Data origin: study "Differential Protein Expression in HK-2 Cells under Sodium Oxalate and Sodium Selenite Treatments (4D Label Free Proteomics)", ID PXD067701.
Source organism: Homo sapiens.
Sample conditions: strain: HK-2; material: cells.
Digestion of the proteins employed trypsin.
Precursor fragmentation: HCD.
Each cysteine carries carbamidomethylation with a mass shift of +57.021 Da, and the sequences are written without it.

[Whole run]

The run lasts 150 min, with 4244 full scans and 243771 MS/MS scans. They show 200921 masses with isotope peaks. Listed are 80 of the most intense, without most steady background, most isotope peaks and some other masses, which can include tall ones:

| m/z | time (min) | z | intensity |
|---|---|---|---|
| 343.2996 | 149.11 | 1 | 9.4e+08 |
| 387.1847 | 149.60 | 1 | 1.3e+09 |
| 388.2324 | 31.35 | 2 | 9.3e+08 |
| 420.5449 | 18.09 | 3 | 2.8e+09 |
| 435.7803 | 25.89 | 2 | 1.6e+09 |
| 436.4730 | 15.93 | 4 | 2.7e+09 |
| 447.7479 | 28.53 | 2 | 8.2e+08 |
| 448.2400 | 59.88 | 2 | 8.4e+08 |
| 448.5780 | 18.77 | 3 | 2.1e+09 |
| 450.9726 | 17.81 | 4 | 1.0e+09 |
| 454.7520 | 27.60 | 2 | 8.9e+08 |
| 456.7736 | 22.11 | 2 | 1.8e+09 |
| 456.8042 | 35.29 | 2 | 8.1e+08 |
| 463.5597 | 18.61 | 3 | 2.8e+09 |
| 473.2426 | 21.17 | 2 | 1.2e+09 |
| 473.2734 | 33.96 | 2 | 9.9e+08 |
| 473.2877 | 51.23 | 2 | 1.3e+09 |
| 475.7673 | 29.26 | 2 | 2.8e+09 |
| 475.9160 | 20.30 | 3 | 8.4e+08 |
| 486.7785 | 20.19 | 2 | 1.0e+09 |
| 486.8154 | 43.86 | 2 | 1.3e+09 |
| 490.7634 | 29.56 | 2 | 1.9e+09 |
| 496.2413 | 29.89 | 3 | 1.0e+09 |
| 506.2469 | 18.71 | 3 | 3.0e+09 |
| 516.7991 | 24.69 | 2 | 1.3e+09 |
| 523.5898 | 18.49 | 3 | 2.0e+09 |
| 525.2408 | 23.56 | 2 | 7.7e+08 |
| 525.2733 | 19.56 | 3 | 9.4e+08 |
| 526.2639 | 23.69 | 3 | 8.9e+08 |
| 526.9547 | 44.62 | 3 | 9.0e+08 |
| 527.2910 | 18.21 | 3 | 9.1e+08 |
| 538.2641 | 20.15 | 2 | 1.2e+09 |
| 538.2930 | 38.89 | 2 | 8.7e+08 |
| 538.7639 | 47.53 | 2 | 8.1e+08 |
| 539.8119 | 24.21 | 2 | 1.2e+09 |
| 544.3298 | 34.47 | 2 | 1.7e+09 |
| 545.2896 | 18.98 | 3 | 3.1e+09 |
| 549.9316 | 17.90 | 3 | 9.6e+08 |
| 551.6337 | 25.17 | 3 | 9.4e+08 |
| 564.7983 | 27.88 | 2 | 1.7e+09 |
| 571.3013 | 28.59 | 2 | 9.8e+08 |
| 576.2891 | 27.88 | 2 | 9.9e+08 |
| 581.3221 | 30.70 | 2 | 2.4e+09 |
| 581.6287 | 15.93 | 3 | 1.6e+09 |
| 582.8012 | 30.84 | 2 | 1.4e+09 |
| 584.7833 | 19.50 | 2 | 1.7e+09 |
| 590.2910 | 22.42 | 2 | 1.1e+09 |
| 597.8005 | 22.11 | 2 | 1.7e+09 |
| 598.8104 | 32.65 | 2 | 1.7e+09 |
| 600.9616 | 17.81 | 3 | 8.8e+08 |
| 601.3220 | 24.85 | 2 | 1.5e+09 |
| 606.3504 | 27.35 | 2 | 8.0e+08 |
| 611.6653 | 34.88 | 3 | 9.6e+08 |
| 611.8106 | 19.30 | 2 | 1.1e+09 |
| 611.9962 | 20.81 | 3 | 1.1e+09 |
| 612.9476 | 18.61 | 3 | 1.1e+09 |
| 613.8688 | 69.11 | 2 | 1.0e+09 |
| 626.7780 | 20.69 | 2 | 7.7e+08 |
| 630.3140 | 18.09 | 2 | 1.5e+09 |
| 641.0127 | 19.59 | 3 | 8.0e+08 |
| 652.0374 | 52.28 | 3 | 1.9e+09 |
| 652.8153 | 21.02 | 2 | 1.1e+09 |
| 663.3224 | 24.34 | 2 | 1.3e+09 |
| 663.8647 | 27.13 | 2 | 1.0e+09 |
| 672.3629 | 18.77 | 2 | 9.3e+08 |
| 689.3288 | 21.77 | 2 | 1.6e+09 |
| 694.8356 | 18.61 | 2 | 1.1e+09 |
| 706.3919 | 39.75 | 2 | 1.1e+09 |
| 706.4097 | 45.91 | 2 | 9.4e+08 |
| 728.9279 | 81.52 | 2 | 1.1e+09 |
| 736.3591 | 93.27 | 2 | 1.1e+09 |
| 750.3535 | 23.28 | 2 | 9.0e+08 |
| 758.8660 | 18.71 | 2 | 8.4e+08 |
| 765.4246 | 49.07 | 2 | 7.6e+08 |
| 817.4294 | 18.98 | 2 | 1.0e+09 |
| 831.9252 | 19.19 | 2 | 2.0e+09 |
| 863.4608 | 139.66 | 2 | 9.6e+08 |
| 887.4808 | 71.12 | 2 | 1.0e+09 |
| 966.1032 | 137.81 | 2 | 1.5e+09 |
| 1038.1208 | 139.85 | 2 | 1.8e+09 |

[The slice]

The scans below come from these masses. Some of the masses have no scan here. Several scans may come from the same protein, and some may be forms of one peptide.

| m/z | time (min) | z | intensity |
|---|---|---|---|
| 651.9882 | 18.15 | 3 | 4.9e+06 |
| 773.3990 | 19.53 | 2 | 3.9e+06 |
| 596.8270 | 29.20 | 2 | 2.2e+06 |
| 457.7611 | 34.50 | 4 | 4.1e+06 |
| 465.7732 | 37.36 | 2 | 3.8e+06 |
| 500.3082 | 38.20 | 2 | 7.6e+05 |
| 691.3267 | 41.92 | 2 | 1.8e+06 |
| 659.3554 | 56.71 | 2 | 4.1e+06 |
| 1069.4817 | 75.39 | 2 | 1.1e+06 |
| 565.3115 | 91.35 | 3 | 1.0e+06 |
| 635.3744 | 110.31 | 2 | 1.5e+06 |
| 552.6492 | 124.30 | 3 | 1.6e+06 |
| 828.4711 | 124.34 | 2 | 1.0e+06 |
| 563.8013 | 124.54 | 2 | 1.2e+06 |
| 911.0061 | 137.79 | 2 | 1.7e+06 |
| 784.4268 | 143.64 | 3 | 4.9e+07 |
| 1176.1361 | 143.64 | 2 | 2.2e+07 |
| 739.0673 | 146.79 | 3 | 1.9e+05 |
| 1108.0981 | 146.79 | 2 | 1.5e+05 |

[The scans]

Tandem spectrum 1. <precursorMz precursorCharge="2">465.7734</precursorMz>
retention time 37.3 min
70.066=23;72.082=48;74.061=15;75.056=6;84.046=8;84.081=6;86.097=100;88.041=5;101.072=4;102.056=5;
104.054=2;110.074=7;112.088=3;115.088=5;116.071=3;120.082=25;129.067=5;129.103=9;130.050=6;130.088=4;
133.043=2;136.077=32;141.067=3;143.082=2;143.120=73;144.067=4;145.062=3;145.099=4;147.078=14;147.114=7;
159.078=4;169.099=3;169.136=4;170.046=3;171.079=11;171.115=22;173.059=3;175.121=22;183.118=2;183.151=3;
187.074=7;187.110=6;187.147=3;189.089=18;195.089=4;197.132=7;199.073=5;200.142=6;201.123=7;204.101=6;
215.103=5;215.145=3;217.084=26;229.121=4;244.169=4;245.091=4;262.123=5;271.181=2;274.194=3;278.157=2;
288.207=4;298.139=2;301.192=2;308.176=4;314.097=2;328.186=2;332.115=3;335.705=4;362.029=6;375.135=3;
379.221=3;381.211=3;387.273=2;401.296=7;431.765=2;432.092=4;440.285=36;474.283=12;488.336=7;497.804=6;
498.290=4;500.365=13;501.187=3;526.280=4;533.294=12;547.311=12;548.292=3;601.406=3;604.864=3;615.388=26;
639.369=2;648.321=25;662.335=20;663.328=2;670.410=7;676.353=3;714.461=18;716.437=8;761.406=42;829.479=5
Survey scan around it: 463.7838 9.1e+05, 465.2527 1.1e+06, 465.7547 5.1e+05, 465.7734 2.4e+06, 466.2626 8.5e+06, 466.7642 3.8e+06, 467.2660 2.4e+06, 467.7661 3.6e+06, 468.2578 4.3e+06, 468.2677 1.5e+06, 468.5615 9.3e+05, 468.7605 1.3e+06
Proposed peptides:
1) TDVDVILR (secure)
Fragment matches: imm V at 72.082 | a_1 at 74.061 | imm L/I at 86.097 | imm D at 88.041 | imm R-NH3 at 112.088 | y_1 at 175.121 | a_2 at 189.089 | b_2-H2O at 199.073 | b_2 at 217.084 | y_2-NH3 at 271.181 | y_2 at 288.207 | b_3-H2O at 298.139 | y_3 at 401.296 | y_4 at 500.365 | y_5 at 615.388 | y_6 at 714.461 | y_7 at 829.479

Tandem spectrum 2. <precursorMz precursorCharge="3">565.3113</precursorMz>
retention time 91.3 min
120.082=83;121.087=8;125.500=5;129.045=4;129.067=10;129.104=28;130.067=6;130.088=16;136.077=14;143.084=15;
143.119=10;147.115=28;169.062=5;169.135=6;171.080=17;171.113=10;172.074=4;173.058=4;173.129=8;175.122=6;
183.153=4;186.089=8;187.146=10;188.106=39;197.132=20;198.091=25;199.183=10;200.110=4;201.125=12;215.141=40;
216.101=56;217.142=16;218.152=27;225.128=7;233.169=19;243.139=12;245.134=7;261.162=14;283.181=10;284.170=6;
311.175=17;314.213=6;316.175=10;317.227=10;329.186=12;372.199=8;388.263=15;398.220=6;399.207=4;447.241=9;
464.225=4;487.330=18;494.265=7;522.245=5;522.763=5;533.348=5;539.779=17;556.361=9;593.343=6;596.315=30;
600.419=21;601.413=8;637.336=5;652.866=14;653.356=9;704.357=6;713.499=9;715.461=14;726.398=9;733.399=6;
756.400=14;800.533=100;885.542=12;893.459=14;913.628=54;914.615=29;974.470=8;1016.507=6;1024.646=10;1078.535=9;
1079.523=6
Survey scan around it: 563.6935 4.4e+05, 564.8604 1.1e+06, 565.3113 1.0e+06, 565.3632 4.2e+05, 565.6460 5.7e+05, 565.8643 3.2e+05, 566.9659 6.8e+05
Proposed peptides:
1) ELFLLGQHYVFEAK (secure)
Fragment matches: imm F at 120.082 | imm F iso1 at 121.087 | y_1-H2O at 129.104 | y_1-NH3 at 130.088 | imm Y at 136.077 | y_1 at 147.115 | y_2-NH3 at 201.125 | a_2 at 215.141 | y_2 at 218.152 | b_2-H2O at 225.128 | b_2 at 243.139 | y_3-H2O at 329.186 | b_3-H2O at 372.199 | y_7 2+ at 447.241 | y_4 at 494.265 | y_9 2+ at 539.779 | y_5 at 593.343 | y_10 2+ at 596.315 | y_11 2+ at 652.866 | y_12 2+ at 726.398 | y_6 at 756.400 | y_7 at 893.459 | y_9 at 1078.535
Probable second peptide in the scan: NTISLLVAGLK [z=2] - b_2 at 216.101 | y_4 at 388.263 | y_5 at 487.330 | y_6 at 600.419 | y_7 at 713.499 | y_8 at 800.533

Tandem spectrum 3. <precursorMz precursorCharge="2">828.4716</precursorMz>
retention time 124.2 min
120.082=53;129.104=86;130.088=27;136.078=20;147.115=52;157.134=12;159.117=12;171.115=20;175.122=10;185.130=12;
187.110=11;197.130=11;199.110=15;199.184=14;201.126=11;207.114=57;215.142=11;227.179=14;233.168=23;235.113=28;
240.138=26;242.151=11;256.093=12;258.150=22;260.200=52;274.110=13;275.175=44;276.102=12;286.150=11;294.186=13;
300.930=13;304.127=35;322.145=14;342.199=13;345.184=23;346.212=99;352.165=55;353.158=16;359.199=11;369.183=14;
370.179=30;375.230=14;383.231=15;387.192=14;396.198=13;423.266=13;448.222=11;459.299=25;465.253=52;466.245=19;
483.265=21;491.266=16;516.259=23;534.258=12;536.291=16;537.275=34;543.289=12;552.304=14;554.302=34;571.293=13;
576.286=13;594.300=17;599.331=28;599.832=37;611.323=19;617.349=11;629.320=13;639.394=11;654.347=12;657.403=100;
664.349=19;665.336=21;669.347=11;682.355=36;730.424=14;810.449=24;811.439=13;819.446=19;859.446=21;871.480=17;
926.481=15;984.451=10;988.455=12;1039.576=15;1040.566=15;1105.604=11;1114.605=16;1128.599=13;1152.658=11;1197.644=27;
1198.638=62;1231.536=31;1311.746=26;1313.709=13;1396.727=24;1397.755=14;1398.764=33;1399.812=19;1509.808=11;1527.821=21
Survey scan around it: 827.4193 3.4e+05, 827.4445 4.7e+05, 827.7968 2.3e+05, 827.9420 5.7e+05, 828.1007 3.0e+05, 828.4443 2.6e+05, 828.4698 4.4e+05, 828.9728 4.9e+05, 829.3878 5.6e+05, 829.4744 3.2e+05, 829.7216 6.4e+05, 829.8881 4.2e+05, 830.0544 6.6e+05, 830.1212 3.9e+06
Proposed peptides:
1) KESPELLELIEDLK (secure)
Fragment matches: y_1-H2O at 129.104 | y_1-NH3 at 130.088 | y_1 at 147.115 | b_2-H2O at 240.138 | b_2 at 258.150 | y_2 at 260.200 | y_3 at 375.230 | y_5-H2O at 599.331 | y_5 at 617.349 | y_6 at 730.424 | precursor-H2O 2+ at 819.446 | b_8 at 926.481 | b_9 at 1039.576 | b_10 at 1152.658 | y_10-NH3 at 1197.644 | y_11 at 1311.746 | b_12 at 1396.727 | y_12 at 1398.764 | b_13 at 1509.808 | y_13 at 1527.821

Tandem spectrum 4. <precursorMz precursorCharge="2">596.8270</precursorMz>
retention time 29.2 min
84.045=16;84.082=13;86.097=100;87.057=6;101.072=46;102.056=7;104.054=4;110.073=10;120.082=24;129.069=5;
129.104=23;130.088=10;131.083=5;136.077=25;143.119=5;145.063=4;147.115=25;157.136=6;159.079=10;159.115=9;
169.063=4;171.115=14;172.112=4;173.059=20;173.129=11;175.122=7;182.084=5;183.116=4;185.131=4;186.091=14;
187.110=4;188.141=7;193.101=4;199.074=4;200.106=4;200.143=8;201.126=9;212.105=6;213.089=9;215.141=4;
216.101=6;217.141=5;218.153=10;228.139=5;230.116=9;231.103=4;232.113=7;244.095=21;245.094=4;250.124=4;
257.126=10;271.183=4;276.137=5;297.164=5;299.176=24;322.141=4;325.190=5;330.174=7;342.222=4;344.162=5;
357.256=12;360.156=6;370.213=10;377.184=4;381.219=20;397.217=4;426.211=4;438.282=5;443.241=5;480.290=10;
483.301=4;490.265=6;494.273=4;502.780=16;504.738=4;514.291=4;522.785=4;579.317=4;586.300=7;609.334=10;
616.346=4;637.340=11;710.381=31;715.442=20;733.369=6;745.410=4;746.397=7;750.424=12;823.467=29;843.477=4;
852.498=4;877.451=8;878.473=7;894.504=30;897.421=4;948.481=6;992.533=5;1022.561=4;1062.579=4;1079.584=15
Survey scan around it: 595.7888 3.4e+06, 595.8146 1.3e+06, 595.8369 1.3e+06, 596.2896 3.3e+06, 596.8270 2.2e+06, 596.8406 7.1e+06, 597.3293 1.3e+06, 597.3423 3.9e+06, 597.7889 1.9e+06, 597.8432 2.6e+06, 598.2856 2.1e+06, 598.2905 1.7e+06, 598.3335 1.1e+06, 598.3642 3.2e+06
Proposed peptides:
1) SAANVIFGQTGK (probable)
Fragment matches: imm Q-NH3 at 84.045 | imm K-NH3 at 84.082 | imm L/I at 86.097 | imm N at 87.057 | imm Q at 101.072 | imm F at 120.082 | y_1-H2O at 129.104 | y_1-NH3 at 130.088 | a_2 at 131.083 | y_1 at 147.115 | b_2 at 159.079 | y_2-NH3 at 187.110 | b_3-H2O at 212.105 | b_3 at 230.116 | AAN internal at 257.126 | b_4 at 344.162 | y_5 at 490.265 | y_6 at 637.340 | y_7 at 750.424

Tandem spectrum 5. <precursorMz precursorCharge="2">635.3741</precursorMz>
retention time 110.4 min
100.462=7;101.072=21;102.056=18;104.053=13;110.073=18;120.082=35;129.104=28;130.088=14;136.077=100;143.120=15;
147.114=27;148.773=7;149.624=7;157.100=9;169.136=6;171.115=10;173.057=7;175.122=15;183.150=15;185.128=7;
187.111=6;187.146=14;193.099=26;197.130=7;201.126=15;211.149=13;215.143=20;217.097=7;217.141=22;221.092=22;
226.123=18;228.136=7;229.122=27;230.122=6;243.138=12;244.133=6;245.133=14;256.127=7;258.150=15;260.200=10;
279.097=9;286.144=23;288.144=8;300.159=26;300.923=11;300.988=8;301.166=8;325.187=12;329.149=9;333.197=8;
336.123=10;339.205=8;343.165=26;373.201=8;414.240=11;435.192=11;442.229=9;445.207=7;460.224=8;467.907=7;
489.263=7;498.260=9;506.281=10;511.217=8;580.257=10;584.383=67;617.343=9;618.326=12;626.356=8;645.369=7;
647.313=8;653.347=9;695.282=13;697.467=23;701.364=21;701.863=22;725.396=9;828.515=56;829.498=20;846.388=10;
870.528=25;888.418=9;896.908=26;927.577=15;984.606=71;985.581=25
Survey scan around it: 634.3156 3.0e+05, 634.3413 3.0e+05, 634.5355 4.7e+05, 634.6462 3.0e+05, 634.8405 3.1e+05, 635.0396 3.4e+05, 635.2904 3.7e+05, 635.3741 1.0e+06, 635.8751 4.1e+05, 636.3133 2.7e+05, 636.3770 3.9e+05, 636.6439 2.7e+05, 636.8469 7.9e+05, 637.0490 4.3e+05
Proposed peptides:
1) DGIGVMLPQVLK (secure)
Fragment matches: imm Q at 101.072 | imm M at 104.053 | y_1-H2O at 129.104 | y_1-NH3 at 130.088 | y_1 at 147.114 | b_2 at 173.057 | GIG internal at 228.136 | a_3 at 258.150 | y_2 at 260.200 | b_3 at 286.144 | LPQ internal at 339.205 | b_4 at 343.165 | a_5 at 414.240 | b_5 at 442.229 | y_5 at 584.383 | precursor-H2O 2+ at 626.356 | y_6 at 697.467 | y_7 at 828.515 | y_8 at 927.577 | y_9 at 984.606

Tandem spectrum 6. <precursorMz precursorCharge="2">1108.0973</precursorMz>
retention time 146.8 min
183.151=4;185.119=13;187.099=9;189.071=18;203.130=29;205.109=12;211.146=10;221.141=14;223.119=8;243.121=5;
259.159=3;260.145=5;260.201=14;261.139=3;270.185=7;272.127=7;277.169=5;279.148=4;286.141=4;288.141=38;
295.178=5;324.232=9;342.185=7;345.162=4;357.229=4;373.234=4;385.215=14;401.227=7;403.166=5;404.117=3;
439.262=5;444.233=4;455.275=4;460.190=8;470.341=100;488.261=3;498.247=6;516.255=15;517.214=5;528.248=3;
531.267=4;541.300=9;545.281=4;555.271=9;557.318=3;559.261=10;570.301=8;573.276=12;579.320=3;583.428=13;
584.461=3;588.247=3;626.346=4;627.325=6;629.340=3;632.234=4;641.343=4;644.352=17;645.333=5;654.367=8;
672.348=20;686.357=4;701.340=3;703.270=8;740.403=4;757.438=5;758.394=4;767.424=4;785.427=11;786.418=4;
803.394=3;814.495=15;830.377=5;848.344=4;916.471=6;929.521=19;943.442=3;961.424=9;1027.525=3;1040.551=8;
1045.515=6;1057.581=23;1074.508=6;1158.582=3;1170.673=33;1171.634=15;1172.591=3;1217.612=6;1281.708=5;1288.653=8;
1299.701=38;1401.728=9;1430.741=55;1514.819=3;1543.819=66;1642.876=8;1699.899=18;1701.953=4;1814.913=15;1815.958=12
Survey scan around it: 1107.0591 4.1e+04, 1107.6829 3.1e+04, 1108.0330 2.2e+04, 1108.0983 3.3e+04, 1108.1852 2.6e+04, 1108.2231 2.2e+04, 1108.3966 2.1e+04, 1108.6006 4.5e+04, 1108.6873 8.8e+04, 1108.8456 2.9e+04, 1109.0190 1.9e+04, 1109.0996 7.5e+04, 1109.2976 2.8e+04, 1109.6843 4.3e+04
Proposed peptides:
1) MGVLDGVLMELQDCALPLLK (secure)
Fragment matches: LP-CO internal at 183.151 | b_2 at 189.071 | LP internal at 211.146 | a_3 at 260.145 | y_2 at 260.201 | GVL internal at 270.185 | DGV internal at 272.127 | LDG internal at 286.141 | b_3 at 288.141 | LPL internal at 324.232 | CAL internal at 345.162 | GVLD internal at 385.215 | b_4 at 401.227 | DCAL internal at 460.190 | y_4 at 470.341 | a_5 at 488.261 | b_5-H2O at 498.247 | b_5 at 516.255 | LQDC internal at 517.214 | a_6 at 545.281 | b_6-H2O at 555.271 | b_6 at 573.276 | y_5 at 583.428 | y_11-H2O 2+ at 641.343 | a_7 at 644.352 | b_7 at 672.348 | a_8 at 757.438 | b_8-H2O at 767.424 | b_8 at 785.427 | y_7 at 814.495 | b_9 at 916.471 | y_8 at 929.521 | b_10-H2O at 1027.525 | y_9-NH3 at 1040.551 | b_10 at 1045.515 | y_9 at 1057.581 | b_11 at 1158.582 | y_10 at 1170.673 | y_11-H2O at 1281.708 | y_11 at 1299.701 | y_12 at 1430.741 | y_13 at 1543.819 | y_14 at 1642.876 | y_15 at 1699.899

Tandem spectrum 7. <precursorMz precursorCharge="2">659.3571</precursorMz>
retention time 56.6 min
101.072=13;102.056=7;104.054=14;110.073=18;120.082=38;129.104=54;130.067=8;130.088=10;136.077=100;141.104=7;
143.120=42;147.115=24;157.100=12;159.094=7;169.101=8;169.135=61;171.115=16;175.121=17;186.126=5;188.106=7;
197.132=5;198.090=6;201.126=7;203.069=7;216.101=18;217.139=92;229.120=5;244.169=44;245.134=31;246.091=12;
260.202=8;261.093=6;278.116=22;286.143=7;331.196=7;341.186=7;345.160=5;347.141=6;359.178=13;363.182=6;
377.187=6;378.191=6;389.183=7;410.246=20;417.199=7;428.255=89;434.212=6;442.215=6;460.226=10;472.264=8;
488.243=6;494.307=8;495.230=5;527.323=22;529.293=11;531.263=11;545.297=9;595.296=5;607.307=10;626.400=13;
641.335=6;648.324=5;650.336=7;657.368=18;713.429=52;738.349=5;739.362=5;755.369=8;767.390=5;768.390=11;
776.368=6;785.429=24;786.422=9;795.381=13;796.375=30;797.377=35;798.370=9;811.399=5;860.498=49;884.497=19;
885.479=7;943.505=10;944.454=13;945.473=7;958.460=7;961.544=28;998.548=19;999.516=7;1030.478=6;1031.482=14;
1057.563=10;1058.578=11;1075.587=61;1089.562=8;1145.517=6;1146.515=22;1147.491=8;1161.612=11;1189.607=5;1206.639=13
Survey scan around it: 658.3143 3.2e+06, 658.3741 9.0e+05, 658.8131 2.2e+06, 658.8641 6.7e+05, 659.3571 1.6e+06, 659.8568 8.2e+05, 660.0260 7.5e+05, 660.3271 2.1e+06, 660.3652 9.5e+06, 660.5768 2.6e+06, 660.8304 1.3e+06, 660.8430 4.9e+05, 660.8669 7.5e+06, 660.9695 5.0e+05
Proposed peptides:
1) GVYNVQYSFIK (probable)
Fragment matches: imm Q at 101.072 | imm F at 120.082 | a_2 at 129.104 | y_1-NH3 at 130.088 | imm Y at 136.077 | y_1 at 147.115 | b_2 at 157.100 | y_2 at 260.202 | VYN internal at 377.187 | b_4 at 434.212 | y_4 at 494.307 | y_5 at 657.368 | y_6-NH3 at 768.390 | y_6 at 785.429 | y_7 at 884.497 | y_8 at 998.548 | y_9 at 1161.612

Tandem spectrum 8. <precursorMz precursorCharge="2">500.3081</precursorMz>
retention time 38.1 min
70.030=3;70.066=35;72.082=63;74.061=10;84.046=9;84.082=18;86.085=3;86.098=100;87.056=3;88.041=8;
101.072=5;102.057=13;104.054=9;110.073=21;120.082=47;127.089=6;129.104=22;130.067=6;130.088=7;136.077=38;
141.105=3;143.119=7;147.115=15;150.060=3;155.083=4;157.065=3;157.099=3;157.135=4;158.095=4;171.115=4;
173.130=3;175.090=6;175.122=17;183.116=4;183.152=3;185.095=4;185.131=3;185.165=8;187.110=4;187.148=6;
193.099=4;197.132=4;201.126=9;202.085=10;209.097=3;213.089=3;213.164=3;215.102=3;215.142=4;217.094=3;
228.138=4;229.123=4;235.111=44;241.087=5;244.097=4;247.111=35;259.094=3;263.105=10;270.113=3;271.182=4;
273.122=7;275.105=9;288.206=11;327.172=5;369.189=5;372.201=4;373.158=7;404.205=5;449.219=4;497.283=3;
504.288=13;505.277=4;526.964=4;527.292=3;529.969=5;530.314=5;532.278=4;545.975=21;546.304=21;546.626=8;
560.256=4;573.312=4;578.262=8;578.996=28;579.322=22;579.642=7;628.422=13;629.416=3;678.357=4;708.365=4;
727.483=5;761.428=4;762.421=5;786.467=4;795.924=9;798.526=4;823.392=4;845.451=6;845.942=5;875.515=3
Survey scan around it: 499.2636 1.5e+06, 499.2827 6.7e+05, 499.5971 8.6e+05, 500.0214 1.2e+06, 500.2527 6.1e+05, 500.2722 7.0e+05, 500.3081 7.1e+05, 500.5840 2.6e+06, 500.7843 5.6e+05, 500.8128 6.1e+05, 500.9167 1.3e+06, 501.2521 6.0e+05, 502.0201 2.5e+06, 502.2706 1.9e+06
Proposed peptides:
1) SNAVVQILR (outside chance)
Fragment matches: imm V at 72.082 | imm Q-NH3 at 84.046 | imm L/I at 86.098 | imm N at 87.056 | imm Q at 101.072 | y_1-NH3 at 158.095 | y_1 at 175.122 | b_2 at 202.085 | y_2-NH3 at 271.182 | b_3 at 273.122 | y_2 at 288.206 | y_5 at 628.422 | y_6 at 727.483 | y_7 at 798.526

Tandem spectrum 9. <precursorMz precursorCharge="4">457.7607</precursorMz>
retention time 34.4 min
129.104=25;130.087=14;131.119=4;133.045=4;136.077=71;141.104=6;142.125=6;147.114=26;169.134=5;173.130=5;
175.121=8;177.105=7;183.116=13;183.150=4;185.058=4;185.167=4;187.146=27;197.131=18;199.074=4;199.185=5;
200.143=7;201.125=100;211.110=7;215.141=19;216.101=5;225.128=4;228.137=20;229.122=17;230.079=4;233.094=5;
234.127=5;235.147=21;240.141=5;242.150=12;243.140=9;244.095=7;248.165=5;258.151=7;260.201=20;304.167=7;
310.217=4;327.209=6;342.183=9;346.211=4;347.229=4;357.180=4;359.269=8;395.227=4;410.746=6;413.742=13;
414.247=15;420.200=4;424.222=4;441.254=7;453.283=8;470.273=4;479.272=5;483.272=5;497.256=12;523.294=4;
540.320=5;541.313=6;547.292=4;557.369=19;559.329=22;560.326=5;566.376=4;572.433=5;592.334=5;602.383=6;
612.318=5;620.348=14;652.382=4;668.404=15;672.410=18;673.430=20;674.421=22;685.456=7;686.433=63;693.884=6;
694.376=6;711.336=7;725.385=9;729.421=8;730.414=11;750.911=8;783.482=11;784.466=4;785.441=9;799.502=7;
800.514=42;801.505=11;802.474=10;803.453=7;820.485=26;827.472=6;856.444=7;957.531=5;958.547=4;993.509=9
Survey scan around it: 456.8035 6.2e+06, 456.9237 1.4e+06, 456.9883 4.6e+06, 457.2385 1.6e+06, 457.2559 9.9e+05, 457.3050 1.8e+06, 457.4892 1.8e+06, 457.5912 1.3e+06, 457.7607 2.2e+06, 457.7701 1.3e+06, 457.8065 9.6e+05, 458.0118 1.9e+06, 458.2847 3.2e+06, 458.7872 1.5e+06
Proposed peptides:
1) ITLNFGPQHPAAHGVLR (favoured)
Fragment matches: y_1 at 175.121 | a_2 at 187.146 | b_2-H2O at 197.131 | b_2 at 215.141 | b_3-H2O at 310.217 | y_8 2+ at 410.746 | y_9 2+ at 479.272 | y_12 2+ at 620.348 | y_6 at 652.382 | y_13 2+ at 693.884 | b_7-H2O at 725.385 | y_14 2+ at 750.911 | y_8-NH3 at 803.453 | y_8 at 820.485 | y_9 at 957.531

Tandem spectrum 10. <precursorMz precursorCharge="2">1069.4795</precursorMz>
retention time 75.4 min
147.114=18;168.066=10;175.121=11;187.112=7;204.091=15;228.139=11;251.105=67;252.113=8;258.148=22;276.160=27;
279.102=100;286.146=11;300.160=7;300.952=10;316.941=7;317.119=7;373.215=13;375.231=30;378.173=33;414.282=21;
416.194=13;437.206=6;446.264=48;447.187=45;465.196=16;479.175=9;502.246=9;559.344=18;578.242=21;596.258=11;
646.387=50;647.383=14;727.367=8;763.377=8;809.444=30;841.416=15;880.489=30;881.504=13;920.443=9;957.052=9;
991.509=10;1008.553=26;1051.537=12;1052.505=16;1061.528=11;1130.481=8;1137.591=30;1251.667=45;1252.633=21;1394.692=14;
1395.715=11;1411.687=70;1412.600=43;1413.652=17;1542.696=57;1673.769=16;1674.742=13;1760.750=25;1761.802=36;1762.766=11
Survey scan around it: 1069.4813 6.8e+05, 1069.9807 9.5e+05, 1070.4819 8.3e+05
Proposed peptides:
1) DYVSMMCNEQAYSLAVEK (secure)
Fragment matches: y_1 at 147.114 | a_2 at 251.105 | y_2-H2O at 258.148 | y_2 at 276.160 | b_2 at 279.102 | AVE internal at 300.160 | y_3 at 375.231 | b_3 at 378.173 | a_4 at 437.206 | y_4 at 446.264 | b_4-H2O at 447.187 | b_4 at 465.196 | y_5 at 559.344 | b_5-H2O at 578.242 | y_6 at 646.387 | y_7 at 809.444 | y_8 at 880.489 | y_9-NH3 at 991.509 | y_9 at 1008.553 | y_10 at 1137.591 | y_12 at 1411.687 | y_13 at 1542.696 | y_14 at 1673.769 | y_15 at 1760.750

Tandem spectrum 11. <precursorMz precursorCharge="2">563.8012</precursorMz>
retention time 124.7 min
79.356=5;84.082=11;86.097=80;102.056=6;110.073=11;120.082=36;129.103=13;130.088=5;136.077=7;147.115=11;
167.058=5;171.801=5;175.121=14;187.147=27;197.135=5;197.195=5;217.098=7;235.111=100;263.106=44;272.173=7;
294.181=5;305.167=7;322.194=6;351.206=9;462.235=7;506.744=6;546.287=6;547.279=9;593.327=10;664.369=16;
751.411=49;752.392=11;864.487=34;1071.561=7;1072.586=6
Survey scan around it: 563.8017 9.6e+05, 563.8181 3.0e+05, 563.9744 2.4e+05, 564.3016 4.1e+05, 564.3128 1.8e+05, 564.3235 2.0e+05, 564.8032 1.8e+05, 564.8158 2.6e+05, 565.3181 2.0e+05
Proposed peptides:
1) DFLSALEGFK (secure)
Fragment matches: imm K-NH3 at 84.082 | imm L/I at 86.097 | imm E at 102.056 | imm F at 120.082 | y_1-H2O at 129.103 | y_1-NH3 at 130.088 | y_1 at 147.115 | a_2 at 235.111 | b_2 at 263.106 | y_2 at 294.181 | y_3 at 351.206 | y_4-H2O at 462.235 | y_5 at 593.327 | y_6 at 664.369 | y_7 at 751.411 | y_8 at 864.487

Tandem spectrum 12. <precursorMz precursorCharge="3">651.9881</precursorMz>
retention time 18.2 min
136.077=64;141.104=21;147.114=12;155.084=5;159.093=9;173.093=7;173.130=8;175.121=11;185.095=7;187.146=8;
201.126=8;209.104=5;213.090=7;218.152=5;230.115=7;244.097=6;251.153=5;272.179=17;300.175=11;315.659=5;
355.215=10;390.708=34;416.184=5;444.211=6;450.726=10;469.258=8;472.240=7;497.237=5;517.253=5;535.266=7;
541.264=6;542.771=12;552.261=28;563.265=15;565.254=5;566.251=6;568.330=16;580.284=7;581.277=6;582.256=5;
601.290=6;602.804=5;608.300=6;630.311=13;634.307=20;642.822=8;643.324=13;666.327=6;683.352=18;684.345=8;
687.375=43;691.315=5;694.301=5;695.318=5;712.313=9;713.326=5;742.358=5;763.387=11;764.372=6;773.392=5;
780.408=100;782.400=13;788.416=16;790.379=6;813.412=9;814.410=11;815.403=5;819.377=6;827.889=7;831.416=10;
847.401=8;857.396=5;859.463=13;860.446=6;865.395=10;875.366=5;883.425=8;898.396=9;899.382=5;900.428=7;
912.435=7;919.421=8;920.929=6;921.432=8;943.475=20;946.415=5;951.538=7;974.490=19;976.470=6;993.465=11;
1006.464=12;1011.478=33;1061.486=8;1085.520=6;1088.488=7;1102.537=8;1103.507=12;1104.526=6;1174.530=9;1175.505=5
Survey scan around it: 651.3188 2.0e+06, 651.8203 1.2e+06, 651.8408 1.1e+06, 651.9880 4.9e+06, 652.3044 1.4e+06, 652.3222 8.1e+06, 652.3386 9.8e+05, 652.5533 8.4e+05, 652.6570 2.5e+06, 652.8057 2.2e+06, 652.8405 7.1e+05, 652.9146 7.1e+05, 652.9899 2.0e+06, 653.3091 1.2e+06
Proposed peptides:
1) IWGNHSSTQYPDVNHAK (secure)
Fragment matches: imm Y at 136.077 | y_1 at 147.114 | imm W at 159.093 | PD-CO internal at 185.095 | y_2-NH3 at 201.126 | HA internal at 209.104 | PD internal at 213.090 | y_2 at 218.152 | TQ internal at 230.115 | a_2 at 272.179 | b_2 at 300.175 | y_3 at 355.215 | y_7 2+ at 390.708 | y_4 at 469.258 | y_8 2+ at 472.240 | b_9-H2O 2+ at 497.237 | y_15 3+ at 552.261 | PDVNH internal at 563.265 | y_5 at 568.330 | b_5 at 608.300 | y_11 2+ at 630.311 | y_6-NH3 at 666.327 | y_6 at 683.352 | y_13 2+ at 742.358 | y_7-NH3 at 763.387 | y_7 at 780.408 | y_14-H2O 2+ at 790.379 | y_15-NH3 2+ at 819.377 | y_15 2+ at 827.889 | b_8-H2O at 865.395 | b_8 at 883.425 | y_16 2+ at 920.929 | y_16 2+ iso1 at 921.432 | y_8 at 943.475 | b_9-H2O at 993.465 | b_9 at 1011.478 | b_10 at 1174.530

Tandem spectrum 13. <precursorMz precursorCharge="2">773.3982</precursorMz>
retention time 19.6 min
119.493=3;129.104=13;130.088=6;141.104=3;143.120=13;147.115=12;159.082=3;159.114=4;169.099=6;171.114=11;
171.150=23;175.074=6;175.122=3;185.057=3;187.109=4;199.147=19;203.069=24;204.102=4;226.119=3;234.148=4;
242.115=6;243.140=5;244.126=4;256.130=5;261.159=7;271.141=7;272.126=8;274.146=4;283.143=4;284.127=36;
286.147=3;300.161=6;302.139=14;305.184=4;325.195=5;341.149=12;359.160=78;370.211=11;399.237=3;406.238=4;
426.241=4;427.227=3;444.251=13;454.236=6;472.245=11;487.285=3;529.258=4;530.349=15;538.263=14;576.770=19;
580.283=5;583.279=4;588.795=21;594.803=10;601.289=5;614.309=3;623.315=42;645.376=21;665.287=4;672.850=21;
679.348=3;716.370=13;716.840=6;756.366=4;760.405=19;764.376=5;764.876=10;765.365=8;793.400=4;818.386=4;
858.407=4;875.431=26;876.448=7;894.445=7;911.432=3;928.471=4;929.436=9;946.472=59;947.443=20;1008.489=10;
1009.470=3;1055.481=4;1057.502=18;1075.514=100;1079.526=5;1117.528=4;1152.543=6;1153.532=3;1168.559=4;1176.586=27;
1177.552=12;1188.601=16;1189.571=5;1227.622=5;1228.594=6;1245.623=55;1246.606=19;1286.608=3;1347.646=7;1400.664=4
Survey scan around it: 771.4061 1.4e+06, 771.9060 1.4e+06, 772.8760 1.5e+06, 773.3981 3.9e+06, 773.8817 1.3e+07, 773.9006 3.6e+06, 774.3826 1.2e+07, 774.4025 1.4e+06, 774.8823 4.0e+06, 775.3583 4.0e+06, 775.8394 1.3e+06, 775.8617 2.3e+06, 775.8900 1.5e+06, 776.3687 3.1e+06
Proposed peptides:
1) VVGNPANTNCLTASK (secure)
Fragment matches: y_1-H2O at 129.104 | y_1-NH3 at 130.088 | y_1 at 147.115 | a_2 at 171.150 | b_2 at 199.147 | y_2 at 234.148 | y_3 at 305.184 | b_4 at 370.211 | y_4 at 406.238 | y_11-NH3 2+ at 580.283 | y_11 2+ at 588.795 | y_6 at 679.348 | y_7 at 793.400 | y_8 at 894.445 | y_9 at 1008.489 | b_10-H2O at 1009.470 | y_10 at 1079.526 | y_11 at 1176.586 | y_13 at 1347.646

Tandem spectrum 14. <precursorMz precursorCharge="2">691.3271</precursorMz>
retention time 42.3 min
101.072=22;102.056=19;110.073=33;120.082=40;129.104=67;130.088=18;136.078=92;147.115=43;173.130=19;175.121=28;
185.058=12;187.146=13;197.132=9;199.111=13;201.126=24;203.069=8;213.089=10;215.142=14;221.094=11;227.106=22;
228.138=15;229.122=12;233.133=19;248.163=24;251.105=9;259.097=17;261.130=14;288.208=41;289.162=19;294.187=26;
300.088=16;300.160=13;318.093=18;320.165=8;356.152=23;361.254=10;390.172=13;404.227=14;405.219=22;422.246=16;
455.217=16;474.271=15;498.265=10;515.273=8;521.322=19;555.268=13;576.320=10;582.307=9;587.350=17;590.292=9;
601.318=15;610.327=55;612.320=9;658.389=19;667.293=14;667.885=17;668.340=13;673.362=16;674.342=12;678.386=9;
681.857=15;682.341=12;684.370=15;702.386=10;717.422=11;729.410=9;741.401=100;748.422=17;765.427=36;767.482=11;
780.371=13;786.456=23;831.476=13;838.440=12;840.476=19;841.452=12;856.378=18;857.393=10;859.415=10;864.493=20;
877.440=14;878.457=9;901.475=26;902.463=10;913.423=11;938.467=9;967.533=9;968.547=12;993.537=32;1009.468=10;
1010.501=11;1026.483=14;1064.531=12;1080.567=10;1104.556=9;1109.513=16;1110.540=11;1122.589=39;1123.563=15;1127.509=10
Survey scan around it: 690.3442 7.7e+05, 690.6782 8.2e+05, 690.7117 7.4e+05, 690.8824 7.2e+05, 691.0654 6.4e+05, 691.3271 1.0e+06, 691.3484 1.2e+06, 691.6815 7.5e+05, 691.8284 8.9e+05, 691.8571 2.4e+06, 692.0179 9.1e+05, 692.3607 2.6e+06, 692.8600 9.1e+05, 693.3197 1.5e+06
Proposed peptides:
1) DSDYDQALADIR (secure)
Fragment matches: imm Q at 101.072 | imm Y at 136.078 | y_1 at 175.121 | b_2-H2O at 185.058 | b_2 at 203.069 | y_2 at 288.208 | b_3-H2O at 300.088 | b_3 at 318.093 | y_4 at 474.271 | y_5 at 587.350 | y_10 2+ at 590.292 | y_6 at 658.389 | y_7 at 786.456 | y_8 at 901.475 | y_9 at 1064.531

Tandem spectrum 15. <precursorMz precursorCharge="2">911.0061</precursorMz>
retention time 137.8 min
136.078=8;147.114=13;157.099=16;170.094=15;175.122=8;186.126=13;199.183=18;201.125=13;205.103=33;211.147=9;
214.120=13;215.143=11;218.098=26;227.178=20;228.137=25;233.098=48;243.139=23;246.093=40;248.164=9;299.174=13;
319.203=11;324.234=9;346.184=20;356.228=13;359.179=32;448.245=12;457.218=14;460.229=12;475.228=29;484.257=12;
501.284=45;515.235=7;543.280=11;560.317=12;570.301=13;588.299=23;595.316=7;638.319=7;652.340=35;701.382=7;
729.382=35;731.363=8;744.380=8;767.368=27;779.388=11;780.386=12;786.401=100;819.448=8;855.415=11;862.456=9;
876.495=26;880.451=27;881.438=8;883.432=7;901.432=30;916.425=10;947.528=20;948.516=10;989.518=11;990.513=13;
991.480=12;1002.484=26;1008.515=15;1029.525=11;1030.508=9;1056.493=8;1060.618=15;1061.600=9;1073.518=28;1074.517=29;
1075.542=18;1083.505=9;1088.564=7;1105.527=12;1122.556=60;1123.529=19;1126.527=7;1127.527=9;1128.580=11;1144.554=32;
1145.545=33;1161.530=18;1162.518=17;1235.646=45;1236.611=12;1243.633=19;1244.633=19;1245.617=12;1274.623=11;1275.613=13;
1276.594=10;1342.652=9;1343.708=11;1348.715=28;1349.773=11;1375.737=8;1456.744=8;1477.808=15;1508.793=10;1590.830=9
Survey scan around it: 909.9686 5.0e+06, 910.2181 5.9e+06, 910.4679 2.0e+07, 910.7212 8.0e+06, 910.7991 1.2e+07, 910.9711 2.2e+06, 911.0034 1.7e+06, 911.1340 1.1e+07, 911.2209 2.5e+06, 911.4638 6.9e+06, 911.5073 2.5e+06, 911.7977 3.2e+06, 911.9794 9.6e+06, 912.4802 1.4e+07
Proposed peptides:
1) VQAFDSLLAGPVAEYLK (probable)
Fragment matches: imm Y at 136.078 | y_1 at 147.114 | b_2 at 228.137 | b_3 at 299.174 | y_8 at 876.495 | y_9 at 947.528 | y_10 at 1060.618

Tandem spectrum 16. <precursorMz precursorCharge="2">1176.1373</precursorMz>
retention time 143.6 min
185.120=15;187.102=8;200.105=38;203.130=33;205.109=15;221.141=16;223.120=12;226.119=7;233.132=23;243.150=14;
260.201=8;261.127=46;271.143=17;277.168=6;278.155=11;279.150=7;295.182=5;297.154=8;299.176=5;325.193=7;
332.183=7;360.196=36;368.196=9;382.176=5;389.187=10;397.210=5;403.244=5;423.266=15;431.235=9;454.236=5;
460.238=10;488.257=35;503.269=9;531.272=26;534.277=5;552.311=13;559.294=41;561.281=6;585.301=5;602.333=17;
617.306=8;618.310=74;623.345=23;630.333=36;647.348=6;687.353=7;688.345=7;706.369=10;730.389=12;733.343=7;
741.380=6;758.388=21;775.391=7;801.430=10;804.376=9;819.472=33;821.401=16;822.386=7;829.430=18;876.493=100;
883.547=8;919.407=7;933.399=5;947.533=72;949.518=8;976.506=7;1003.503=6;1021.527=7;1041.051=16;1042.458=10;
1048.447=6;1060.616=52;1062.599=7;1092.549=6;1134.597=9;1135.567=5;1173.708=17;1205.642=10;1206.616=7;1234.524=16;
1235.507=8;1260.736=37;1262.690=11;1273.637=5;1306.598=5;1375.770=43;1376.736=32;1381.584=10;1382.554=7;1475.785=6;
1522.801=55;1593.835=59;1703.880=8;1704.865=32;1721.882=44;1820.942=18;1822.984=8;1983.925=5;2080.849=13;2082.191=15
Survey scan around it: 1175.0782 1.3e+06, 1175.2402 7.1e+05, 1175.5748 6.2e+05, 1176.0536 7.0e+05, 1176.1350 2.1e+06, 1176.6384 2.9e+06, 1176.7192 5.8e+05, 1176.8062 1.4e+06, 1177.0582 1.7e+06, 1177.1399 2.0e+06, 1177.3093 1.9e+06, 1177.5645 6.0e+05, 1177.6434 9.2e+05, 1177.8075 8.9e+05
Against scan 15, this peptide measures about 530.26 Da heavier. Shared peaks include scan 15's y_8, y_9 and y_10. Shifted by that mass: scan 15's b_2 to 758.388 (b_8 here), b_3 to 829.430 (b_9 here).
Proposed peptides:
1) AGAAPYVQAFDSLLAGPVAEYLK (secure)
Fragment matches: b_3 at 200.105 | PY-CO internal at 233.132 | a_4 at 243.150 | y_2 at 260.201 | PY internal at 261.127 | b_4 at 271.143 | VQA internal at 299.176 | AGPV internal at 325.193 | PYV internal at 360.196 | b_5 at 368.196 | PVAE internal at 397.210 | y_3 at 423.266 | APYV internal at 431.235 | PYVQ internal at 488.257 | a_6 at 503.269 | b_6 at 531.272 | y_4 at 552.311 | PYVQA internal at 559.294 | a_7 at 602.333 | y_5 at 623.345 | b_7 at 630.333 | PYVQAF internal at 706.369 | b_8-NH3 at 741.380 | b_8 at 758.388 | a_9 at 801.430 | y_7 at 819.472 | b_9 at 829.430 | y_8 at 876.493 | y_9 at 947.533 | b_10 at 976.506 | y_19 2+ at 1041.051 | y_10 at 1060.616 | y_11 at 1173.708 | y_12 at 1260.736 | b_13-H2O at 1273.637 | y_13 at 1375.770 | b_15 at 1475.785

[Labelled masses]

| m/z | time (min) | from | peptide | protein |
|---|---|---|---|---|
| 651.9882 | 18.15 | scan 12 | IWGNHSSTQYPDVNHAK | MDH1 |
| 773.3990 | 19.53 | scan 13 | VVGNPANTNCLTASK | MDH1 |
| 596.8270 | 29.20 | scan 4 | SAANVIFGQTGK | KIFBP |
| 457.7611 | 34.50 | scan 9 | ITLNFGPQHPAAHGVLR (uncertain) | NDUFS2, if the peptide is right |
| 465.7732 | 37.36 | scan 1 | TDVDVILR | ABHD10 |
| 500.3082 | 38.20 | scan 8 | SNAVVQILR (only a guess) | GLRX5, if the peptide is right |
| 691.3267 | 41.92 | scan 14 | DSDYDQALADIR | MSH6 |
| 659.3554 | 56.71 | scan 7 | GVYNVQYSFIK | ABHD10 |
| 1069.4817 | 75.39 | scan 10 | DYVSMMCNEQAYSLAVEK | NDUFS2 |
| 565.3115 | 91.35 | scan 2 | ELFLLGQHYVFEAK | KIFBP |
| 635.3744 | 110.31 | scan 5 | DGIGVMLPQVLK | MSH6 |
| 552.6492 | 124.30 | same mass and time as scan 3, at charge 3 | KESPELLELIEDLK | UTP3 |
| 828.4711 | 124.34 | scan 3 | KESPELLELIEDLK | UTP3 |
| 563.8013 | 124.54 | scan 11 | DFLSALEGFK | MSH6 |
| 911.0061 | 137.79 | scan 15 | VQAFDSLLAGPVAEYLK | CAP1 |
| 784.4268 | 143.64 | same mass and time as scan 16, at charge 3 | AGAAPYVQAFDSLLAGPVAEYLK | CAP1 |
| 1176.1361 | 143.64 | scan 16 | AGAAPYVQAFDSLLAGPVAEYLK | CAP1 |
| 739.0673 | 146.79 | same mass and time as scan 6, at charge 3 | MGVLDGVLMELQDCALPLLK | MDH1 |
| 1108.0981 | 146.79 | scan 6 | MGVLDGVLMELQDCALPLLK | MDH1 |

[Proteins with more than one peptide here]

- Scans 1 and 7: 2 peptides of Palmitoyl-protein thioesterase ABHD10, mitochondrial (ABHD10, Q9NUJ1). These scans cover residues 213-223 and 267-274 of its 306 residues.
- Scans 2 and 4: 2 peptides of KIF-binding protein (KIFBP, Q96EK5). These scans cover residues 274-285 and 394-407 of its 621 residues.
- Scans 5, 11 and 14: 3 peptides of DNA mismatch repair protein Msh6 (MSH6, P52701). These scans cover residues 649-660, 857-866 and 934-945 of its 1360 residues.
- Scans 6, 12 and 13: 3 peptides of Malate dehydrogenase, cytoplasmic (MDH1, P40925). These scans cover residues 47-66, 128-142 and 183-199 of its 334 residues.
- Scans 15 and 16: 2 peptides of Adenylyl cyclase-associated protein 1 (CAP1, Q01518). These scans cover residues 38-60 of its 475 residues.